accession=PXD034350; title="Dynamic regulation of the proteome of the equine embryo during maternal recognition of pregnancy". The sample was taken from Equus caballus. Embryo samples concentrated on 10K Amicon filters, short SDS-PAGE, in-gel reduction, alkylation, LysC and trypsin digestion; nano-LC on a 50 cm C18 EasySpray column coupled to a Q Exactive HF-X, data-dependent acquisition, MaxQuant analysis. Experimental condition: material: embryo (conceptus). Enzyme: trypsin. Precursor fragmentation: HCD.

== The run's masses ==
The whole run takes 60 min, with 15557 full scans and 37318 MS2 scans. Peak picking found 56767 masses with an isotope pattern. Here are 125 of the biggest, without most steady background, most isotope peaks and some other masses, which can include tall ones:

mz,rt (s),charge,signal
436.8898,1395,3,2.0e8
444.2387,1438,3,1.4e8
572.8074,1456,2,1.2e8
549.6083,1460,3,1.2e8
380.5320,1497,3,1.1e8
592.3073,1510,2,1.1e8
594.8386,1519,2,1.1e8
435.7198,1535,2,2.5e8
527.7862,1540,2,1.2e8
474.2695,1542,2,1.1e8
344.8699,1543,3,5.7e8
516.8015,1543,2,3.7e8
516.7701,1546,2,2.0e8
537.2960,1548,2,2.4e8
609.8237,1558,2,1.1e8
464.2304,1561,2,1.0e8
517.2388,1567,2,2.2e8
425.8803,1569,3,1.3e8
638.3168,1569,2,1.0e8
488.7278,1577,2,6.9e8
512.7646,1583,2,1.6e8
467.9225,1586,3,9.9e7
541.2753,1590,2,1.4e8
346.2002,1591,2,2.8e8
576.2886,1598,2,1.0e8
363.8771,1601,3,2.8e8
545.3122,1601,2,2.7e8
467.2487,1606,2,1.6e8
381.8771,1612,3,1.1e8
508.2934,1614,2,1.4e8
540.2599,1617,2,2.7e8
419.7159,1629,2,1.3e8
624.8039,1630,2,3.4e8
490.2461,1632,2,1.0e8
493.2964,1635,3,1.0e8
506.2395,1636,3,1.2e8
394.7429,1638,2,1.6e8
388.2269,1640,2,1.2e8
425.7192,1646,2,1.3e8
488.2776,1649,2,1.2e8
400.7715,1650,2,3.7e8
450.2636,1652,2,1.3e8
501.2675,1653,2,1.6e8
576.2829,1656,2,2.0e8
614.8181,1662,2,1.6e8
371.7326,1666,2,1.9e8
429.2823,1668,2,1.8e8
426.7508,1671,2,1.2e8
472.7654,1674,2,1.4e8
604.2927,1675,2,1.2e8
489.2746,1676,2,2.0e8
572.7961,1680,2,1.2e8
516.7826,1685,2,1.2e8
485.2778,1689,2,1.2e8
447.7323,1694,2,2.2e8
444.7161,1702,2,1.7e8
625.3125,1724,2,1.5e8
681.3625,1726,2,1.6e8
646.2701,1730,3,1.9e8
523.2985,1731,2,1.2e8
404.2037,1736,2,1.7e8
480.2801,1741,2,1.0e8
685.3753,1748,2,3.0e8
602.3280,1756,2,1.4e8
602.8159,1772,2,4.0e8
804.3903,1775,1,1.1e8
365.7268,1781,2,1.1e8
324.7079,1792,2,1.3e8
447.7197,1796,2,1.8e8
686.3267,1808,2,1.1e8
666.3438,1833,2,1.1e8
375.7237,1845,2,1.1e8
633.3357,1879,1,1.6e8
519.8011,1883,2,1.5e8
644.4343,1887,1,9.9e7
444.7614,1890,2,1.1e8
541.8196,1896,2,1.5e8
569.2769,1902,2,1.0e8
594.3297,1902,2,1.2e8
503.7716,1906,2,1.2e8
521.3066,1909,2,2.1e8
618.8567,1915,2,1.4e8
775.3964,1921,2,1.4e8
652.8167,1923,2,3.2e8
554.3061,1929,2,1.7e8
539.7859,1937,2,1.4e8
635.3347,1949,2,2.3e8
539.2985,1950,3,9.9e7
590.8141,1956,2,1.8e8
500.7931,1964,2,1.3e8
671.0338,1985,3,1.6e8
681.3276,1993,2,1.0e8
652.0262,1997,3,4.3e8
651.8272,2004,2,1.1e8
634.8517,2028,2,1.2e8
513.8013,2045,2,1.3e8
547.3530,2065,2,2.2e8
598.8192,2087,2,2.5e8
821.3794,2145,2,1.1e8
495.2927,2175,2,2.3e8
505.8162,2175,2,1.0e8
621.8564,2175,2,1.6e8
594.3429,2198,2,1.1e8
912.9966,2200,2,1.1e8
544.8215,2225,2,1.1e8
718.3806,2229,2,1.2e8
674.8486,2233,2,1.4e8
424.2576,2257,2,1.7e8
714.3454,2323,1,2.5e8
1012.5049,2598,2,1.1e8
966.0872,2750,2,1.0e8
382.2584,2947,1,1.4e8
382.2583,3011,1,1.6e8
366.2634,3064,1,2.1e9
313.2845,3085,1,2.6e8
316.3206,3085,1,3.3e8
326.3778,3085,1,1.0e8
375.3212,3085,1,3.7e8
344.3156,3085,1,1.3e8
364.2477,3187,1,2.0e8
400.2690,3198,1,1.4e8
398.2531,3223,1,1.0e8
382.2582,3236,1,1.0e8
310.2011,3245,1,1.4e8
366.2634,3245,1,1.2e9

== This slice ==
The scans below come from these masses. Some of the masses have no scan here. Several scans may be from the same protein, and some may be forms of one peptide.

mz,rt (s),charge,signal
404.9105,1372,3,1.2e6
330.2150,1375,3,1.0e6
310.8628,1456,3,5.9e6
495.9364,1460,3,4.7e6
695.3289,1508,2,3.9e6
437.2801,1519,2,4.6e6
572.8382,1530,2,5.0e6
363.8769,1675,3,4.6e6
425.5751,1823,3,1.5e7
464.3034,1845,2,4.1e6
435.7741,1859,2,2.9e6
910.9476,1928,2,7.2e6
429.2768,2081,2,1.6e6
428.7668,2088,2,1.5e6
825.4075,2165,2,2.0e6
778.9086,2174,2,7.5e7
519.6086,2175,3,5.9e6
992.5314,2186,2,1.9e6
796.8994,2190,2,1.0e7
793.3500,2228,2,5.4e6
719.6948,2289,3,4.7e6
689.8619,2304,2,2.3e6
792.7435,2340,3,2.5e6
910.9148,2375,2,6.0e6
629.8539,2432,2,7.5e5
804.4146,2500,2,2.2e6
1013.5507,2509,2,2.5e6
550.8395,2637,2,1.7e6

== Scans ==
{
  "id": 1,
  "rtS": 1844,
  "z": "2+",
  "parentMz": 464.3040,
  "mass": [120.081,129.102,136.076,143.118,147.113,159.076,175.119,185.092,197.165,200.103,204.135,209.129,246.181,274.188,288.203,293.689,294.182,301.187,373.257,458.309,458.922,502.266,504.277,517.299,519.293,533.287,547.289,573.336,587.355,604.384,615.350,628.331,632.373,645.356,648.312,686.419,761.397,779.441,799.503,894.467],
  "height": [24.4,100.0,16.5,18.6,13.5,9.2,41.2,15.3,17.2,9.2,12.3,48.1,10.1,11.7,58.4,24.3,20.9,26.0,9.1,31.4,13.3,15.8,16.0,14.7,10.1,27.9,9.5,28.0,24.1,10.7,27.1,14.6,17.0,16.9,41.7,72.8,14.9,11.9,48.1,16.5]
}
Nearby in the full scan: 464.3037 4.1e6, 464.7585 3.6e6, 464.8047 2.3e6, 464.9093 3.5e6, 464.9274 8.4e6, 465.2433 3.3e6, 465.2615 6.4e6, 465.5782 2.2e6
Assignments:
  175.119 y1
  458.309 y4
  573.336 y5
  686.419 y6
  799.503 y7
Top hit: KLLDIVAR
Assignment confidence: 98%
From: Heat shock protein 75 kDa, mitochondrial (TRAP1, A0A9L0RFV7)

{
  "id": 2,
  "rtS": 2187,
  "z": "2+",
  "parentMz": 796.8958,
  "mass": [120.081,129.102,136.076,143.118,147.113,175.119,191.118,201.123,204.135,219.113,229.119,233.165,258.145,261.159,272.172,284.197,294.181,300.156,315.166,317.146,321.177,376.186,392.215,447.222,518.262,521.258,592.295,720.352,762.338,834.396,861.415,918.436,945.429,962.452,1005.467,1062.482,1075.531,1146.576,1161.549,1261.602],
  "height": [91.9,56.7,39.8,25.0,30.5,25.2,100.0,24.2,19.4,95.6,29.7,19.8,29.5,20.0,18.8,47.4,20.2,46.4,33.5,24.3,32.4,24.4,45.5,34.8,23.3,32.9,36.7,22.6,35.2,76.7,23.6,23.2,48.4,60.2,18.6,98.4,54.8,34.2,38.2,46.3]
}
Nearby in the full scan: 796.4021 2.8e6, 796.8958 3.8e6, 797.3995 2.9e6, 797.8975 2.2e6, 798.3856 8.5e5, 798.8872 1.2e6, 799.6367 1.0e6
Assignments:
  147.113 y1
  321.177 y3
  392.215 y4
  521.258 y5
  592.295 y6
  720.352 y7
  834.396 y8
  962.452 y9
  1075.531 y10
  1146.576 y11
  1261.602 y12
  219.113 b2
  447.222 b4
  518.262 b5
  129.102 y1-H2O
  945.429 y9-NH3
  191.118 a2
  201.123 int LD-CO
  229.119 int LD
  233.165 int FL-CO
  261.159 int FL
  300.156 int LDA
  376.186 int FLD
  120.081 imm F
Top hit: AFLDALQNQAEASSK
Assignment confidence: 90%
From: Heat shock protein 75 kDa, mitochondrial (TRAP1, A0A9L0RFV7)

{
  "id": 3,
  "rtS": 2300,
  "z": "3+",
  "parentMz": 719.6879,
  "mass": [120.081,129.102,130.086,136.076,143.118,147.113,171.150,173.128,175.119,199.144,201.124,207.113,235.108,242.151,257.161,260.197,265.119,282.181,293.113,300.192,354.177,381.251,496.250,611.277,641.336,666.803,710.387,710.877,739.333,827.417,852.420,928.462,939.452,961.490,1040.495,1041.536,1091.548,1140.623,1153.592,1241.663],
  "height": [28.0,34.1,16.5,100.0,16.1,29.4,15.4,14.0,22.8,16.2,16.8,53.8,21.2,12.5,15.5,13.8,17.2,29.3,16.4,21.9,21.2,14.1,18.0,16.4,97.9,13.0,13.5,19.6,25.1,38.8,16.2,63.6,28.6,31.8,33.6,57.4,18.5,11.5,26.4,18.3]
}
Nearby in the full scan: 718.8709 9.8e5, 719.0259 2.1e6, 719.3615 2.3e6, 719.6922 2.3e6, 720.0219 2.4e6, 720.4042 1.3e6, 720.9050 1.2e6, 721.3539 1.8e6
Assignments:
  175.119 y1
  496.250 y4
  611.277 y5
  739.333 y6
  852.420 y7
  939.452 y8
  1040.495 y9
  1153.592 y10
  293.113 b2
  265.119 a2
  282.181 int ALP
  354.177 int PAGQ
  136.076 imm Y
Top hit: YESSALPAGQLTSLQDYASR
Assignment confidence: 99%
From: Heat shock protein 75 kDa, mitochondrial (TRAP1, A0A9L0RFV7)

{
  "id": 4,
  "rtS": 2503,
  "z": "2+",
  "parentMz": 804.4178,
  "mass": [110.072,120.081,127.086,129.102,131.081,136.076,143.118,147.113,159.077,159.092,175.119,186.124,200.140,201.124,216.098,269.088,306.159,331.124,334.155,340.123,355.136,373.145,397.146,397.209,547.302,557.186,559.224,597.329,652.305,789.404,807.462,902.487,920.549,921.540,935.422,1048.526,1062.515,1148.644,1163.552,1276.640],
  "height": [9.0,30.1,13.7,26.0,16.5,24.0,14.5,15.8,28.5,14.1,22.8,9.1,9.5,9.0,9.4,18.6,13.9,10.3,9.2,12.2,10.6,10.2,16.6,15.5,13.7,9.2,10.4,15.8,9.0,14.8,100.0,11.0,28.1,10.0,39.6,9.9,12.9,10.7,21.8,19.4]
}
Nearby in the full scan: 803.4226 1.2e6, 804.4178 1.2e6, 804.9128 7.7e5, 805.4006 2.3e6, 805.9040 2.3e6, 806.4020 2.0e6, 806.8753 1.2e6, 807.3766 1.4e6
Assignments:
  147.113 y1
  397.209 y3
  597.329 y5
  807.462 y7
  920.549 y8
  1148.644 y10
  159.077 b2
  216.098 b3
  331.124 b4
  129.102 y1-H2O
  557.186 b6-H2O
  131.081 a2
  201.124 int LS
  136.076 imm Y
Top hit: SAGDEDLLPLSLSYK
Assignment confidence: 90%
From: Diphosphomevalonate decarboxylase (MVD, F6ZMR1)
Another precursor seems to contribute: WFLTC(+57.02)INQPQFR [z=2] - y1 175.119, b2 334.155, y4 547.302, y6 789.404, y7 902.487, y8 1062.515, y10 1276.640

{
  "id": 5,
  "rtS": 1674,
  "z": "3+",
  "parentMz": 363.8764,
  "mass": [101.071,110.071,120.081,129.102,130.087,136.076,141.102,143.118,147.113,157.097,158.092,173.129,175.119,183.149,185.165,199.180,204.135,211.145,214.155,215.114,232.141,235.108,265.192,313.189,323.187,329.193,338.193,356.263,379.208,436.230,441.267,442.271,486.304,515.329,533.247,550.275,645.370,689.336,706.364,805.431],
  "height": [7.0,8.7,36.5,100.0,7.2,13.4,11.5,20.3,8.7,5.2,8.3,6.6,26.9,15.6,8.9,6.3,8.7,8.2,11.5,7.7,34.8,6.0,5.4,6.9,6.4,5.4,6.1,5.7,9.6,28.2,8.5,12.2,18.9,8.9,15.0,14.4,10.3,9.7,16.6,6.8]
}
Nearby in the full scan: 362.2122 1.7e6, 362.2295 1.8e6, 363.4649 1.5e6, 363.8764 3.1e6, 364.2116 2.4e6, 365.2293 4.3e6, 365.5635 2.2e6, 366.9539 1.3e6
Assignments:
  175.119 y1
  232.141 y2
  379.208 y3
  436.230 y4
  550.275 y5
  706.364 y7
  805.431 y8
  157.097 b1
  158.092 y1-NH3
  215.114 y2-NH3
  533.247 y5-NH3
  689.336 y7-NH3
  129.102 a1
  356.263 a3
  120.081 imm F
Top hit: (+57.02)-VKVGVNGFGR
Assignment confidence: 85%
Alternatives: none of these - 15%
From: Glyceraldehyde-3-phosphate dehydrogenase (GAPDH, A0A9L0SCR2)

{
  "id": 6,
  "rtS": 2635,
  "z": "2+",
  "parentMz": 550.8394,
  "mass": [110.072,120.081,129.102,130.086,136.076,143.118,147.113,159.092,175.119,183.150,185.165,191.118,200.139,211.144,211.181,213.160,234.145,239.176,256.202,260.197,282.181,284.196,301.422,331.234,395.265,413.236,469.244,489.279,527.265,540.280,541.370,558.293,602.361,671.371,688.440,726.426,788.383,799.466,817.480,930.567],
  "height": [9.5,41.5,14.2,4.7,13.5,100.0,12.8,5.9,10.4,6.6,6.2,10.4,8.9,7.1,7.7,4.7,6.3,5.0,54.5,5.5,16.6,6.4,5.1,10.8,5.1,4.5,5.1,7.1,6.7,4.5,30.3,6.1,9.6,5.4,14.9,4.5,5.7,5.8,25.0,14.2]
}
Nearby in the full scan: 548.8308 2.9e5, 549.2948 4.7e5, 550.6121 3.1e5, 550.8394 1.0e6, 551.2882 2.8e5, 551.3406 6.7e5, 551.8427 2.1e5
Assignments:
  147.113 y1
  260.197 y2
  331.234 y3
  541.370 y5
  688.440 y6
  817.480 y7
  930.567 y8
  284.196 b2
  413.236 b3
  129.102 y1-H2O
  130.086 y1-NH3
  799.466 y7-H2O
  143.118 a1
  256.202 a2
  183.150 int PL-CO
  211.144 int PL
  282.181 int PLA
  395.265 int PLAL
  120.081 imm F
Top hit: (+57.02)-LLEFPLALK
Assignment confidence: 85%
Alternatives: none of these - 15%
From: Stress-induced-phosphoprotein 1 (STIP1, F7E1X2)

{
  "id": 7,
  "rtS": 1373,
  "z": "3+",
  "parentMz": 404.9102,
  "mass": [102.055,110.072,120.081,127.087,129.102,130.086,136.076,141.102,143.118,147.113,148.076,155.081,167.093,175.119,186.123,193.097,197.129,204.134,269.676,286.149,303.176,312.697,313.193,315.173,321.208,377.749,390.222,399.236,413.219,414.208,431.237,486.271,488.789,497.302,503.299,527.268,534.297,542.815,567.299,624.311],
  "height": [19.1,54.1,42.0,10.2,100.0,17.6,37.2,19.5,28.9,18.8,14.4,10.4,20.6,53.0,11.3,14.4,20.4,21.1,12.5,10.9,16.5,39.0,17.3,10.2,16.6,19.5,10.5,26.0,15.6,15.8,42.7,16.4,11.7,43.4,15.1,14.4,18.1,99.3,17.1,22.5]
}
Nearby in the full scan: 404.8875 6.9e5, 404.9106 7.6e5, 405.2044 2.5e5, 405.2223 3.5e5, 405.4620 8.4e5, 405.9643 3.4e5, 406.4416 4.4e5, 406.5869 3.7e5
Assignments:
  175.119 y1
  303.176 y2
  431.237 y3
  486.271 y7²⁺
  542.815 y8²⁺
  286.149 y2-NH3
  414.208 y3-NH3
  534.297 y8-NH3²⁺
  399.236 precursor-NH3³⁺
Top hit: KLRD(+57.02)VLQQR
Assignment confidence: 70%
Alternatives: none of these - 30%
From: Heat shock protein 75 kDa, mitochondrial (TRAP1, A0A9L0RFV7), if the peptide is right

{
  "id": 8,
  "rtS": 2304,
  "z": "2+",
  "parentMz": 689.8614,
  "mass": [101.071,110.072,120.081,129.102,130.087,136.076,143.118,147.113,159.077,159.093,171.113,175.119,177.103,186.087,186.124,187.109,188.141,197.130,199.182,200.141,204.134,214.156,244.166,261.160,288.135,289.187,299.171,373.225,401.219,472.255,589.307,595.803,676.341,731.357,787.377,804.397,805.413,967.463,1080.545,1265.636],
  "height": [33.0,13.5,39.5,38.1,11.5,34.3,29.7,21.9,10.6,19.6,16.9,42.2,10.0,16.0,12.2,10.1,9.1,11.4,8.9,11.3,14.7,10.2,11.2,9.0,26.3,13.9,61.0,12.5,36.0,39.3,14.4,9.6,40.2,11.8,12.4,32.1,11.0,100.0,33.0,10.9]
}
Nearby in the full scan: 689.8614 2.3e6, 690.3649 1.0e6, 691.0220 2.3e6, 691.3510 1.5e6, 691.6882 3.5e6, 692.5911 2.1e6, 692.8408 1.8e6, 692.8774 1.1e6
Assignments:
  175.119 y1
  589.307 y4
  676.341 y5
  804.397 y6
  967.463 y7
  1080.545 y8
  1265.636 y10
  171.113 b2
  299.171 b3
  787.377 y6-NH3
  595.803 y9-H2O²⁺
  143.118 a2
  186.087 int GQ
  101.071 imm Q
  136.076 imm Y
  159.093 imm W
Top hit: LGQIYQSWLDR
Assignment confidence: 99%
From: Protein RER1 (RER1, F6R9T9)

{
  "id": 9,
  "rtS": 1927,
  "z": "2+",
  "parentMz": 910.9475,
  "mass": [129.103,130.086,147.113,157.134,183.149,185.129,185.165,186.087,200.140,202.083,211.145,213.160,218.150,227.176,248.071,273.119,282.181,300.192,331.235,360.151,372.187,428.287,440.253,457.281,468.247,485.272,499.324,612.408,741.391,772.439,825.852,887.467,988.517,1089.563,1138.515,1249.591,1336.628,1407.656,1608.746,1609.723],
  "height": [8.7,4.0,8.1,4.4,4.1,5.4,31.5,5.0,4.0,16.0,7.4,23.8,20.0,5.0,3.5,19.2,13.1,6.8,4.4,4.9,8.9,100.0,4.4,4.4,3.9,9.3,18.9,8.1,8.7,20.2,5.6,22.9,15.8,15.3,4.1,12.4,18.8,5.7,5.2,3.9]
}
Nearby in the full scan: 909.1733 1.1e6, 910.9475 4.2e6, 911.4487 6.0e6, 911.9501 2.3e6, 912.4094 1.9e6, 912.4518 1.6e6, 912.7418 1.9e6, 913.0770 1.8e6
Assignments:
  147.113 y1
  218.150 y2
  331.235 y3
  428.287 y4
  499.324 y5
  612.408 y6
  772.439 y7
  887.467 y8
  988.517 y9
  1089.563 y10
  1249.591 y11
  1336.628 y12
  1407.656 y13
  1608.746 y15
  213.160 b2
  300.192 b3
  485.272 b5
  129.103 y1-H2O
  130.086 y1-NH3
  200.140 y2-H2O
  282.181 b3-H2O
  468.247 b5-NH3
  185.165 a2
  157.134 int LA-CO
  183.149 int PL-CO
  185.129 int LA
  186.087 int NA
  202.083 int SN
  211.145 int PL
  248.071 int SC(+57.02)
  273.119 int SNA
  360.151 int SNAS
  372.187 int VSNA
Top hit: IVSNASC(+57.02)TTS(+27.99)C(+57.02)LAPLAK
Assignment confidence: 90%
From: a variant or close relative of Glyceraldehyde-3-phosphate dehydrogenase (GAPDH, A0A9L0SCR2)

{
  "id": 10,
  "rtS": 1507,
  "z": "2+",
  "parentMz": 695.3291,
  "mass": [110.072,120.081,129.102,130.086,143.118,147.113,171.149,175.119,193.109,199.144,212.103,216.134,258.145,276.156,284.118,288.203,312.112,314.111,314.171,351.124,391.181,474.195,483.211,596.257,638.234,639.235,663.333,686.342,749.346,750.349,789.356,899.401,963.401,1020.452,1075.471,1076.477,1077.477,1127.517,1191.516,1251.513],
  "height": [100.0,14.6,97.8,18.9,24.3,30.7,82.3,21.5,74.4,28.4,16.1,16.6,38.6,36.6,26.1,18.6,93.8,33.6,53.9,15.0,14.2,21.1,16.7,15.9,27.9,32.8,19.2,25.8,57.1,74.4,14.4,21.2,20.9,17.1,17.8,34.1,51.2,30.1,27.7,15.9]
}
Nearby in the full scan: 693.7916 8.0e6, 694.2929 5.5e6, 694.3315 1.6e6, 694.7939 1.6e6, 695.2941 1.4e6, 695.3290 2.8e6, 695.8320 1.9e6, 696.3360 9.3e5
Assignments: none made
Top hit: unassigned

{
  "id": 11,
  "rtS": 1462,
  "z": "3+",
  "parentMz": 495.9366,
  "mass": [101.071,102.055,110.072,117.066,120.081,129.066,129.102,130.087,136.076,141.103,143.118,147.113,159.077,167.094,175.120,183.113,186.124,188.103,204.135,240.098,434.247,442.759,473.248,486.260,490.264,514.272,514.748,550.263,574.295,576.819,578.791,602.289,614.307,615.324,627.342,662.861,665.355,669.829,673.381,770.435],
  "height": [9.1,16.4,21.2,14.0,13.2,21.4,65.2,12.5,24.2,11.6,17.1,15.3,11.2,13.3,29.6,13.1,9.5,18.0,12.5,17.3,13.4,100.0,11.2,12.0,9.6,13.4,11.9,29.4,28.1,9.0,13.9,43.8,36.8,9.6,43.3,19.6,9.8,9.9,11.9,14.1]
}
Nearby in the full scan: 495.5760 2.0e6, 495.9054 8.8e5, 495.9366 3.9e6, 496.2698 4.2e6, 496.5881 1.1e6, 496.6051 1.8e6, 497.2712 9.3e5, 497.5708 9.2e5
Assignments: none made
Top hit: not identified

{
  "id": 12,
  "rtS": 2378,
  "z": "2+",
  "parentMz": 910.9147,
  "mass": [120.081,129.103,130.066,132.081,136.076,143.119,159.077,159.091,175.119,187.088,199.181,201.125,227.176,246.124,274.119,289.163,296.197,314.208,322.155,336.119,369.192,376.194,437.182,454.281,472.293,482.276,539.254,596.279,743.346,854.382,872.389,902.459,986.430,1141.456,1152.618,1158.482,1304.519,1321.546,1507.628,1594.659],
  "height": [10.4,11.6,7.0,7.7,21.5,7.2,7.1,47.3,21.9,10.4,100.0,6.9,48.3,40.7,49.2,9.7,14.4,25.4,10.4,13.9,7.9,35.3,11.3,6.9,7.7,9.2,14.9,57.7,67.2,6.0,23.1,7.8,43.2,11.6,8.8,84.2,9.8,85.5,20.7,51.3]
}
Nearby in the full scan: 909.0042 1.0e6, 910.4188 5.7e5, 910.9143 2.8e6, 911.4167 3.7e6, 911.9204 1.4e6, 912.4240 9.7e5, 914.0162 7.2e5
Assignments:
  175.119 y1
  289.163 y2
  376.194 y3
  539.254 y4
  596.279 y5
  743.346 y6
  872.389 y7
  986.430 y8
  1158.482 y9
  1321.546 y10
  1507.628 y11
  1594.659 y12
  854.382 y13²⁺
  227.176 b2
  314.208 b3
  1141.456 y9-NH3
  1304.519 y10-NH3
  296.197 b3-H2O
  482.276 b4-H2O
  199.181 a2
  201.125 int IS
  246.124 int SW-CO
  274.119 int SW
  336.119 int YD(+57.02)
  437.182 int SWY
  120.081 imm F
  136.076 imm Y
  159.091 imm W
Top hit: LISWYD(+57.02)NEFGYSNR
Assignment confidence: 90%
From: Glyceraldehyde-3-phosphate dehydrogenase (GAPDH, A0A9L0SCR2)

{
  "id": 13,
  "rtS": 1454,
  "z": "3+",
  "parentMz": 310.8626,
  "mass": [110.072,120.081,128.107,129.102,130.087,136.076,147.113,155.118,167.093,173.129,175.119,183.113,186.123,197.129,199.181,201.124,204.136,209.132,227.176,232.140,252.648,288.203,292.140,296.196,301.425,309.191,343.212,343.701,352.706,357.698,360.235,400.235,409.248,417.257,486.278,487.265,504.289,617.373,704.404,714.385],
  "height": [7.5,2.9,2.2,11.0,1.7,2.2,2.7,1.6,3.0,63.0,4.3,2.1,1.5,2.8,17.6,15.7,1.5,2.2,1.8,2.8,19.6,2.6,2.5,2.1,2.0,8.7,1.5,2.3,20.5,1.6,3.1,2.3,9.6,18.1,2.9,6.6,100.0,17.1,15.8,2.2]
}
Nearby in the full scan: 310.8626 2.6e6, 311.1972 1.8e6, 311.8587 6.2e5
Assignments:
  175.119 y1
  360.235 y2
  417.257 y3
  209.132 y3²⁺
  504.289 y4
  252.648 y4²⁺
  617.373 y5
  309.191 y5²⁺
  704.404 y6
  352.706 y6²⁺
  409.248 y7²⁺
  227.176 b2
  343.212 y2-NH3
  486.278 y4-H2O
  487.265 y4-NH3
  343.701 y6-H2O²⁺
  296.196 b3-H2O
  199.181 a2
  173.129 int LS-CO
  183.113 int LS-H2O
  201.124 int LS
Top hit: LLSISGK(+57.02)R
Assignment confidence: 75%
Alternatives: none of these - 25%
From: Nucleophosmin (NPM1, F6X9D3), if the peptide is right

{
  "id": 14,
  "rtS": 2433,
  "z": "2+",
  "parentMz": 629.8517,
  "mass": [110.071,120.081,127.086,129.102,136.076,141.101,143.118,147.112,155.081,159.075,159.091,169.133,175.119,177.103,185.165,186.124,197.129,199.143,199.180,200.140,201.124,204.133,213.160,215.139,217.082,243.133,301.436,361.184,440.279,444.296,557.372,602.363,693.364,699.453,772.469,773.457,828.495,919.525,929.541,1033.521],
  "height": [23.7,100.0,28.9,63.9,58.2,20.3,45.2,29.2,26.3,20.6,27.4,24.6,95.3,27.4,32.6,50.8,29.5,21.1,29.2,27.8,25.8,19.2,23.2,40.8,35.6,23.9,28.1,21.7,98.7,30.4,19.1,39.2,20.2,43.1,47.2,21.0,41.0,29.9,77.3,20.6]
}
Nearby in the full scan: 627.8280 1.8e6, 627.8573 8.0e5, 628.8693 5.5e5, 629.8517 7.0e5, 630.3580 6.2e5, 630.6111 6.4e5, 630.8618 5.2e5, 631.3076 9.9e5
Assignments:
  175.119 y1
  444.296 y4
  557.372 y5
  699.453 y7
  828.495 y8
  929.541 y9
  217.082 b2
Top hit: TDITEAALGVLR
Assignment confidence: 99%
From: NADPH:adrenodoxin oxidoreductase, mitochondrial (FDXR, A0A5F5Q0K0)

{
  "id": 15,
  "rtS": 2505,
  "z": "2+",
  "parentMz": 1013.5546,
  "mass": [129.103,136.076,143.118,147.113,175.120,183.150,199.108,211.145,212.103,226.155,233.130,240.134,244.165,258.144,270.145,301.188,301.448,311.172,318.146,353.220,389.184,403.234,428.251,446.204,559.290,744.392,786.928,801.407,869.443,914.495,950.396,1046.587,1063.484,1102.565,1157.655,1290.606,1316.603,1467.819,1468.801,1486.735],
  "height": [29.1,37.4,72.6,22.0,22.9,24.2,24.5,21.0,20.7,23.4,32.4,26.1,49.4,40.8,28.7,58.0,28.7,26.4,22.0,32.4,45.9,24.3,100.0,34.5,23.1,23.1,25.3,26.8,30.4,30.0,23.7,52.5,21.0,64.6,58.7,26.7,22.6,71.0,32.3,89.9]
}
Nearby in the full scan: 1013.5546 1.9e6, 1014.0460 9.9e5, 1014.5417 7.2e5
Assignments:
  147.113 y1
  244.165 y2
  1157.655 y10
  1467.819 y13
  559.290 b5
  869.443 b8
  129.103 y1-H2O
  226.155 y2-H2O
  143.118 a2
  311.172 int PNV
  318.146 int GPY
  353.220 int VPVG
  389.184 int PYQ
  446.204 int GPYQ
  136.076 imm Y
Top hit: IGPYQPNVPVGID(+57.02)YVIPK
Assignment confidence: 35%
Alternatives: none of these - 65%
From: Matrin-3 (MATR3, A0A3Q2H0Y6), if the peptide is right

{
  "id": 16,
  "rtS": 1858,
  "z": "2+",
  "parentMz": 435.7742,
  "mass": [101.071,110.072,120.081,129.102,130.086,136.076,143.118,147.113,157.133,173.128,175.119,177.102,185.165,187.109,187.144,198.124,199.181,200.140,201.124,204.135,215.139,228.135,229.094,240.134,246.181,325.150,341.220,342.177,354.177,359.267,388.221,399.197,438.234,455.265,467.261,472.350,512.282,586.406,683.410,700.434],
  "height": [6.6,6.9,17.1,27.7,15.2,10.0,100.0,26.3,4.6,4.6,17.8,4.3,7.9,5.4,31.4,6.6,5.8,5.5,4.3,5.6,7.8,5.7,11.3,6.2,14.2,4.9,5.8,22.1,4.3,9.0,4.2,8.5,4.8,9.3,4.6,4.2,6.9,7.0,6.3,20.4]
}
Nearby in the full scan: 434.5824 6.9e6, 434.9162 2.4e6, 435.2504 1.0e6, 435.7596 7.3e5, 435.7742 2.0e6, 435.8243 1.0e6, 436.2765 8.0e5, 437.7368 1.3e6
Assignments:
  147.113 y1
  246.181 y2
  359.267 y3
  472.350 y4
  700.434 y6
  399.197 b3
  512.282 b4
  129.102 y1-H2O
  130.086 y1-NH3
  683.410 y6-NH3
  143.118 a1
  200.140 int NL-CO
  228.135 int NL
  229.094 int NN
  341.220 int NLL
  342.177 int NNL
  455.265 int NNLL
Top hit: (+57.02)-LNNLLVK
Assignment confidence: 75%
Alternatives: none of these - 25%
From: Heat shock protein 75 kDa, mitochondrial (TRAP1, A0A9L0RFV7), if the peptide is right

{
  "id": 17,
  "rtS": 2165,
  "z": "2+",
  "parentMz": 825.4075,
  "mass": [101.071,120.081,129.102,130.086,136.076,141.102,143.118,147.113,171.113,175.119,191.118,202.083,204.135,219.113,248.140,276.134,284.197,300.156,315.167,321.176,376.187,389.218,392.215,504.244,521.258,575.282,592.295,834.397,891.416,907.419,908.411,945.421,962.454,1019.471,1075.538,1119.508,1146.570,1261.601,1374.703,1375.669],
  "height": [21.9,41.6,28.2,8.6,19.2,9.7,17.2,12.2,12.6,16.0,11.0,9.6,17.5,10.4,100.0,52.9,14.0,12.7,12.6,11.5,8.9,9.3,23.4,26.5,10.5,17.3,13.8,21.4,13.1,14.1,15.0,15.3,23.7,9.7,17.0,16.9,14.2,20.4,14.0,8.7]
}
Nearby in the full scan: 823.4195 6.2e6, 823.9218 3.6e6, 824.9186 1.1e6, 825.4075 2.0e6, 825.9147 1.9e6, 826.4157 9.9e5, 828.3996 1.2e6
Compared with scan 2, the neutral mass is about 57.02 Da heavier. Shared peaks include scan 2's y4, y5, y6, y8, y9, y10, y11 and y12. Moved by the same mass: that scan's b2 to 276.134, b4 to 504.244, b5 to 575.282.
Assignments:
  147.113 y1
  321.176 y3
  392.215 y4
  521.258 y5
  592.295 y6
  834.397 y8
  962.454 y9
  1075.538 y10
  1146.570 y11
  1261.601 y12
  276.134 b2
  389.218 b3
  504.244 b4
  575.282 b5
  129.102 y1-H2O
  130.086 y1-NH3
  945.421 y9-NH3
  101.071 a1
  248.140 a2
  300.156 int LDA
  376.187 int FLD
  120.081 imm F
Top hit: (+57.02)-AFLDALQNQAEASSK
Assignment confidence: 65%
Alternatives: none of these - 35%
From: Heat shock protein 75 kDa, mitochondrial (TRAP1, A0A9L0RFV7), if the peptide is right

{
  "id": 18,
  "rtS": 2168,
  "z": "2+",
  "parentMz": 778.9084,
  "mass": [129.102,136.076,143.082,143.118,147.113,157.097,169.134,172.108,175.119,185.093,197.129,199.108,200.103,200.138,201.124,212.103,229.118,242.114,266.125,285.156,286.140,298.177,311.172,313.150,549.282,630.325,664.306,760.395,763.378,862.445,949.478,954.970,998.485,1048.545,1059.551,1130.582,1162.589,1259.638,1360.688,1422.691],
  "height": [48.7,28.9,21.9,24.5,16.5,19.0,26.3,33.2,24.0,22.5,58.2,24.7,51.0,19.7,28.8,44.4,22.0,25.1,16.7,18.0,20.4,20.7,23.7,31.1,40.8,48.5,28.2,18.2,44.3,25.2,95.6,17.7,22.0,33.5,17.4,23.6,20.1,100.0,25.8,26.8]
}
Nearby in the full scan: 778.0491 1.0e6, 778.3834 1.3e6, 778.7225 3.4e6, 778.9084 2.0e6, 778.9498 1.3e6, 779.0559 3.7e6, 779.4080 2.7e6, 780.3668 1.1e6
Assignments:
  175.119 y1
  549.282 y4
  664.306 y5
  763.378 y6
  862.445 y7
  949.478 y8
  1048.545 y9
  1162.589 y10
  1259.638 y11
  630.325 y11²⁺
  1360.688 y12
  197.129 b2
  298.177 b3
  169.134 a2
  199.108 int PT
  201.124 int DL-CO
  212.103 int PN
  229.118 int DL
  311.172 int PNV
  313.150 int TPN
Top hit: VPTPNVSVVDLTC(+57.02)R
Assignment confidence: 99%
From: Glyceraldehyde-3-phosphate dehydrogenase (GAPDH, A0A9L0SCR2)

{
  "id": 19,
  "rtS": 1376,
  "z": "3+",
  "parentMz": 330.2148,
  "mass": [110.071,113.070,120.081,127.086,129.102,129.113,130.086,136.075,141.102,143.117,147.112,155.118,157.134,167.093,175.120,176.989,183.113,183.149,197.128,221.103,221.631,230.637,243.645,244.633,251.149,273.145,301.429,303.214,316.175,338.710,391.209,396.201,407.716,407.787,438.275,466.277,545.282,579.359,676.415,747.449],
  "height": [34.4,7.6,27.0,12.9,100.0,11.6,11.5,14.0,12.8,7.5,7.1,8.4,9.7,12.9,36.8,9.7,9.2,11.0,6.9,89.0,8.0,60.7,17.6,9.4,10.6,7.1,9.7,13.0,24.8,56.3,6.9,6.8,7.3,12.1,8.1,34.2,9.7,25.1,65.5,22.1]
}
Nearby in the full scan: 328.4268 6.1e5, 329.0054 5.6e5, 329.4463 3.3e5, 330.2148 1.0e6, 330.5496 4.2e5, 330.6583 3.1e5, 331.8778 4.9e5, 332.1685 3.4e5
Assignments:
  175.120 y1
  303.214 y2
  466.277 y3
  579.359 y4
  676.415 y5
  338.710 y5²⁺
  747.449 y6
  438.275 y7²⁺
  197.128 b4-NH3²⁺
  129.113 imm R
  136.075 imm Y
Top hit: IKAPLYKR
Assignment confidence: 99%
From: Phenylalanine--tRNA ligase beta subunit (FARSB, F6URU4)

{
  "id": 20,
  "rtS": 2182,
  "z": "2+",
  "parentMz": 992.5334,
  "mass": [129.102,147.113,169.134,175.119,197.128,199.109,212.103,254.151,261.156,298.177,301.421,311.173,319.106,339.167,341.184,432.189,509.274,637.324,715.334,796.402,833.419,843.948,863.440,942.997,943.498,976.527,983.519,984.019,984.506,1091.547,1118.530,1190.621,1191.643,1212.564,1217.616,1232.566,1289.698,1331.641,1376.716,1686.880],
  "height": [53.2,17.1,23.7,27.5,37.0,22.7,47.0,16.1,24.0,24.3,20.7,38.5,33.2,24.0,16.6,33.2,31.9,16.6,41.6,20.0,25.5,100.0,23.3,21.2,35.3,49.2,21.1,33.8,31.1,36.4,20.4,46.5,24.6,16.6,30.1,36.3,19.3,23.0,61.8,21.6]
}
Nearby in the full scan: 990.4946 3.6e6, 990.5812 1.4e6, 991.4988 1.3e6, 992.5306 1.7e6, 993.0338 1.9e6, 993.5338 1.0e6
Compared with scan 18, the neutral mass is about 427.25 Da heavier. Recurring here: that scan's b2 and b3. Moved by the same mass: that scan's y4 to 976.527 (y7 here), y5 to 1091.547 (y8 here), y6 to 1190.621 (y9 here), y7 to 1289.698 (y10 here), y8 to 1376.716 (y11 here).
Assignments:
  147.113 y1
  863.440 y6
  976.527 y7
  1091.547 y8
  1190.621 y9
  1289.698 y10
  1376.716 y11
  1686.880 y14
  843.948 y14²⁺
  942.997 y16²⁺
  197.128 b2
  298.177 b3
  509.274 b5
  129.102 y1-H2O
  169.134 a2
  983.519 precursor-H2O²⁺
  984.019 precursor-NH3²⁺
  199.109 int PT
  212.103 int PN
  311.173 int PNV
  943.498 y16²⁺ M+1
Top hit: VPTPNVSVVDLTC(+57.02)RLE(+57.02)K
Assignment confidence: 70%
Alternatives: none of these - 30%
From: Glyceraldehyde-3-phosphate dehydrogenase (GAPDH, A0A9L0SCR2), if the peptide is right

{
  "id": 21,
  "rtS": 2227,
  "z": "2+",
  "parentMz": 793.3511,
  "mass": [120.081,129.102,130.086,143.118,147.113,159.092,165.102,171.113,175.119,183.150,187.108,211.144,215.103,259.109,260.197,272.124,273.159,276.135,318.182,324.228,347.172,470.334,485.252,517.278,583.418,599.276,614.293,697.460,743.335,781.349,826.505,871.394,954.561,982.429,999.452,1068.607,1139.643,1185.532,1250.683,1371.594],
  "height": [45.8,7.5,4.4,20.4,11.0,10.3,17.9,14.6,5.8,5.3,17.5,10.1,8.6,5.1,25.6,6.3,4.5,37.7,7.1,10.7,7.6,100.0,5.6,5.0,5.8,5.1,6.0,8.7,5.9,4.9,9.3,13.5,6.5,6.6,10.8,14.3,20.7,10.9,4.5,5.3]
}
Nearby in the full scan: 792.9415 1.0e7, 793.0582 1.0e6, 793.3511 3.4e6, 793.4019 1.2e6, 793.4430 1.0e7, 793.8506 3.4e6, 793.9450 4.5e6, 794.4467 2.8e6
Assignments:
  175.119 y1
  485.252 y3
  614.293 y4
  743.335 y5
  871.394 y6
  999.452 y7
  1185.532 y8
  1371.594 y10
  215.103 b2
  272.124 b3
  982.429 y7-NH3
  187.108 a2
  120.081 imm F
  159.092 imm W
Top hit: DVGEWQQEEFYR
Assignment confidence: 99%
From: Heat shock protein 75 kDa, mitochondrial (TRAP1, A0A9L0RFV7)

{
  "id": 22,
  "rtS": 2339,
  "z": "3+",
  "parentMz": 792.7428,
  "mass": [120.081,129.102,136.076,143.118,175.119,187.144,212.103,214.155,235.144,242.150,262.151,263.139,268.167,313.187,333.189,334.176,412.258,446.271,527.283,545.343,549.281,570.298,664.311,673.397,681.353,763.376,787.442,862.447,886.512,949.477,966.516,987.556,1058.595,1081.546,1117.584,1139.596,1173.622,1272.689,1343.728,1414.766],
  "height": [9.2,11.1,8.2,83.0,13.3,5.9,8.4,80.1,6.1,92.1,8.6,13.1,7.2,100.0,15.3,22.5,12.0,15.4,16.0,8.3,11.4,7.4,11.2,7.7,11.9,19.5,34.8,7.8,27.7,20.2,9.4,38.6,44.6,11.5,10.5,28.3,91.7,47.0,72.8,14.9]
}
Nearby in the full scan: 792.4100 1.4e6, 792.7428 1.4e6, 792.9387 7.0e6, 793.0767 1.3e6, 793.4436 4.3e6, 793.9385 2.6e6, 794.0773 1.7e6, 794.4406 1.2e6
Assignments: none made
Top hit: unknown

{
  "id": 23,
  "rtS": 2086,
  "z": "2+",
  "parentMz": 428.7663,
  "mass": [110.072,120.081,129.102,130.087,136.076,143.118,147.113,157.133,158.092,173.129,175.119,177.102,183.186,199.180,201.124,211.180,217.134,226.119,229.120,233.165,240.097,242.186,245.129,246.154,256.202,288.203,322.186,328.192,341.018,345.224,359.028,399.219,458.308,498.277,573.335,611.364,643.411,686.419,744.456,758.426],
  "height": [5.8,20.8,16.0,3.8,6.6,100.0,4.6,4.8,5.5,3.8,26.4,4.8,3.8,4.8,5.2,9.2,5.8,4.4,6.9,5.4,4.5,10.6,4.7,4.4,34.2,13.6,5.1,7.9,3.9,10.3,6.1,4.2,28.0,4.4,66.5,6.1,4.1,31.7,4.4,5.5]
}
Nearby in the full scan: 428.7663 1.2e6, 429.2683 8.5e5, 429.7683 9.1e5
Compared with scan 1, the neutral mass is about 71.08 Da lighter. Shared peaks include that scan's y1, y4, y5 and y6.
Assignments:
  175.119 y1
  246.154 y2
  345.224 y3
  458.308 y4
  573.335 y5
  686.419 y6
  399.219 b3
  158.092 y1-NH3
  143.118 a1
  256.202 a2
  201.124 int LD-CO
  229.120 int LD
Top hit: (+57.02)-LLDIVAR
Assignment confidence: 85%
Alternatives: none of these - 15%
From: Heat shock protein 75 kDa, mitochondrial (TRAP1, A0A9L0RFV7)

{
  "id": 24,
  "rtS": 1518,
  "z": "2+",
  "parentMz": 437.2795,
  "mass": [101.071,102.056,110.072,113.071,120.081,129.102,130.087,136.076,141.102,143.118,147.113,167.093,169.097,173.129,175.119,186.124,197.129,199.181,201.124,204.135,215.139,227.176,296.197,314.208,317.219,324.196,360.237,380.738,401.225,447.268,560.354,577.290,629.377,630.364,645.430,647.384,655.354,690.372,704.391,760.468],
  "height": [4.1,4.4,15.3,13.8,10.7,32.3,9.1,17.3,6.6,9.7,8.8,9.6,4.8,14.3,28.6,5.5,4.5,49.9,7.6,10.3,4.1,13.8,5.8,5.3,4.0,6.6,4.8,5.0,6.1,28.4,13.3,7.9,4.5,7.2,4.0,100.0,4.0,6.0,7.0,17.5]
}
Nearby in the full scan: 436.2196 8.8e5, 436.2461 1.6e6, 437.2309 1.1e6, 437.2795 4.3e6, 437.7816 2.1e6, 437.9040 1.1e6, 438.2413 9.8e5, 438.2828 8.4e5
Assignments:
  175.119 y1
  360.237 y3
  447.268 y4
  560.354 y5
  647.384 y6
  324.196 y6²⁺
  760.468 y7
  380.738 y7²⁺
  227.176 b2
  314.208 b3
  629.377 y6-H2O
  630.364 y6-NH3
  296.197 b3-H2O
  199.181 a2
  173.129 int LS-CO
  186.124 int GK
  201.124 int LS
Top hit: LLSISGKR
Assignment confidence: 99%
From: Nucleophosmin (NPM1, F6X9D3)

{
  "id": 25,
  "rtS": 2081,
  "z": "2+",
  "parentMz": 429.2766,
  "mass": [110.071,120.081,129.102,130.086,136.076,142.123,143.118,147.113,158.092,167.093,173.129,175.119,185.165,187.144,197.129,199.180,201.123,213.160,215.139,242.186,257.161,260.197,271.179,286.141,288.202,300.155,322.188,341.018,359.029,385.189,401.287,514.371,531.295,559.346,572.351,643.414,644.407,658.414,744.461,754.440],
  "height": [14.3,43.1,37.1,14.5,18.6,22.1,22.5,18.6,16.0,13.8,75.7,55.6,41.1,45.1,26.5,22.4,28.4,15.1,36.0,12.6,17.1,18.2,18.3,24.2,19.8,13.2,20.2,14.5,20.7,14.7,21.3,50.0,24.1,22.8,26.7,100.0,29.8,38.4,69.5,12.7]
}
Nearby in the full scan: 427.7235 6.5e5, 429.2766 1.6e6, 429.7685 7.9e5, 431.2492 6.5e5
Assignments:
  175.119 y1
  288.202 y2
  401.287 y3
  514.371 y4
  643.414 y5
  744.461 y6
  215.139 b2
  158.092 y1-NH3
  271.179 y2-NH3
  197.129 b2-H2O
  187.144 a2
Top hit: LTELLLR
Assignment confidence: 99%
From: NADPH:adrenodoxin oxidoreductase, mitochondrial (FDXR, A0A5F5Q0K0)

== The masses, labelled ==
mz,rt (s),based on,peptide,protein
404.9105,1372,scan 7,KLRD(+57.02)VLQQR (uncertain),"TRAP1, if the peptide is right"
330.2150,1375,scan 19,IKAPLYKR,FARSB
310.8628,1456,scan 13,LLSISGK(+57.02)R (uncertain),"NPM1, if the peptide is right"
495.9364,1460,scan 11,unknown,-
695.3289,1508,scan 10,unknown,-
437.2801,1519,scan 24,LLSISGKR,NPM1
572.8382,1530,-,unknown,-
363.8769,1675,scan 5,(+57.02)-VKVGVNGFGR,GAPDH
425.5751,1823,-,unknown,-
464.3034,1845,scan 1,KLLDIVAR,TRAP1
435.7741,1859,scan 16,(+57.02)-LNNLLVK (uncertain),"TRAP1, if the peptide is right"
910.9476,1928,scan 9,IVSNASC(+57.02)TTS(+27.99)C(+57.02)LAPLAK,a variant or close relative of GAPDH
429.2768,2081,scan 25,LTELLLR,FDXR
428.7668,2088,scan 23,(+57.02)-LLDIVAR,TRAP1
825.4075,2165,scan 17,(+57.02)-AFLDALQNQAEASSK (uncertain),"TRAP1, if the peptide is right"
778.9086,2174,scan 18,VPTPNVSVVDLTC(+57.02)R,GAPDH
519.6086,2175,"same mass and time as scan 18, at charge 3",VPTPNVSVVDLTC(+57.02)R,GAPDH
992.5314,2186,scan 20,VPTPNVSVVDLTC(+57.02)RLE(+57.02)K (uncertain),"GAPDH, if the peptide is right"
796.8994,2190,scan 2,AFLDALQNQAEASSK,TRAP1
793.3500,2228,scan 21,DVGEWQQEEFYR,TRAP1
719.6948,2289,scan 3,YESSALPAGQLTSLQDYASR,TRAP1
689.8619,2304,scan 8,LGQIYQSWLDR,RER1
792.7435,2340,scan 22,unknown,-
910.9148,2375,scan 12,LISWYD(+57.02)NEFGYSNR,GAPDH
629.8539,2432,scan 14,TDITEAALGVLR,FDXR
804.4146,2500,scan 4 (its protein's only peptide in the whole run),SAGDEDLLPLSLSYK,MVD (rests on one peptide)
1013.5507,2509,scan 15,IGPYQPNVPVGID(+57.02)YVIPK (only a guess),"MATR3, if the peptide is right"
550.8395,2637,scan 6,(+57.02)-LLEFPLALK,STIP1

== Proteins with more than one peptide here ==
- Scans 1, 2, 3, 21 and 23: 5 peptides of Heat shock protein 75 kDa, mitochondrial (TRAP1, A0A9L0RFV7). These scans cover residues 136-143, 222-236, 345-356 and 510-529 of its 744 residues. Scans 7, 16 and 17 may belong here too.
- Scans 5, 9, 12 and 18: 4 peptides of Glyceraldehyde-3-phosphate dehydrogenase (GAPDH, A0A9L0SCR2) or of its close relatives. Scan 20 may belong here too.
- Scans 14 and 25: 2 peptides of NADPH:adrenodoxin oxidoreductase, mitochondrial (FDXR, A0A5F5Q0K0). These scans cover residues 206-217 and 277-283 of its 546 residues.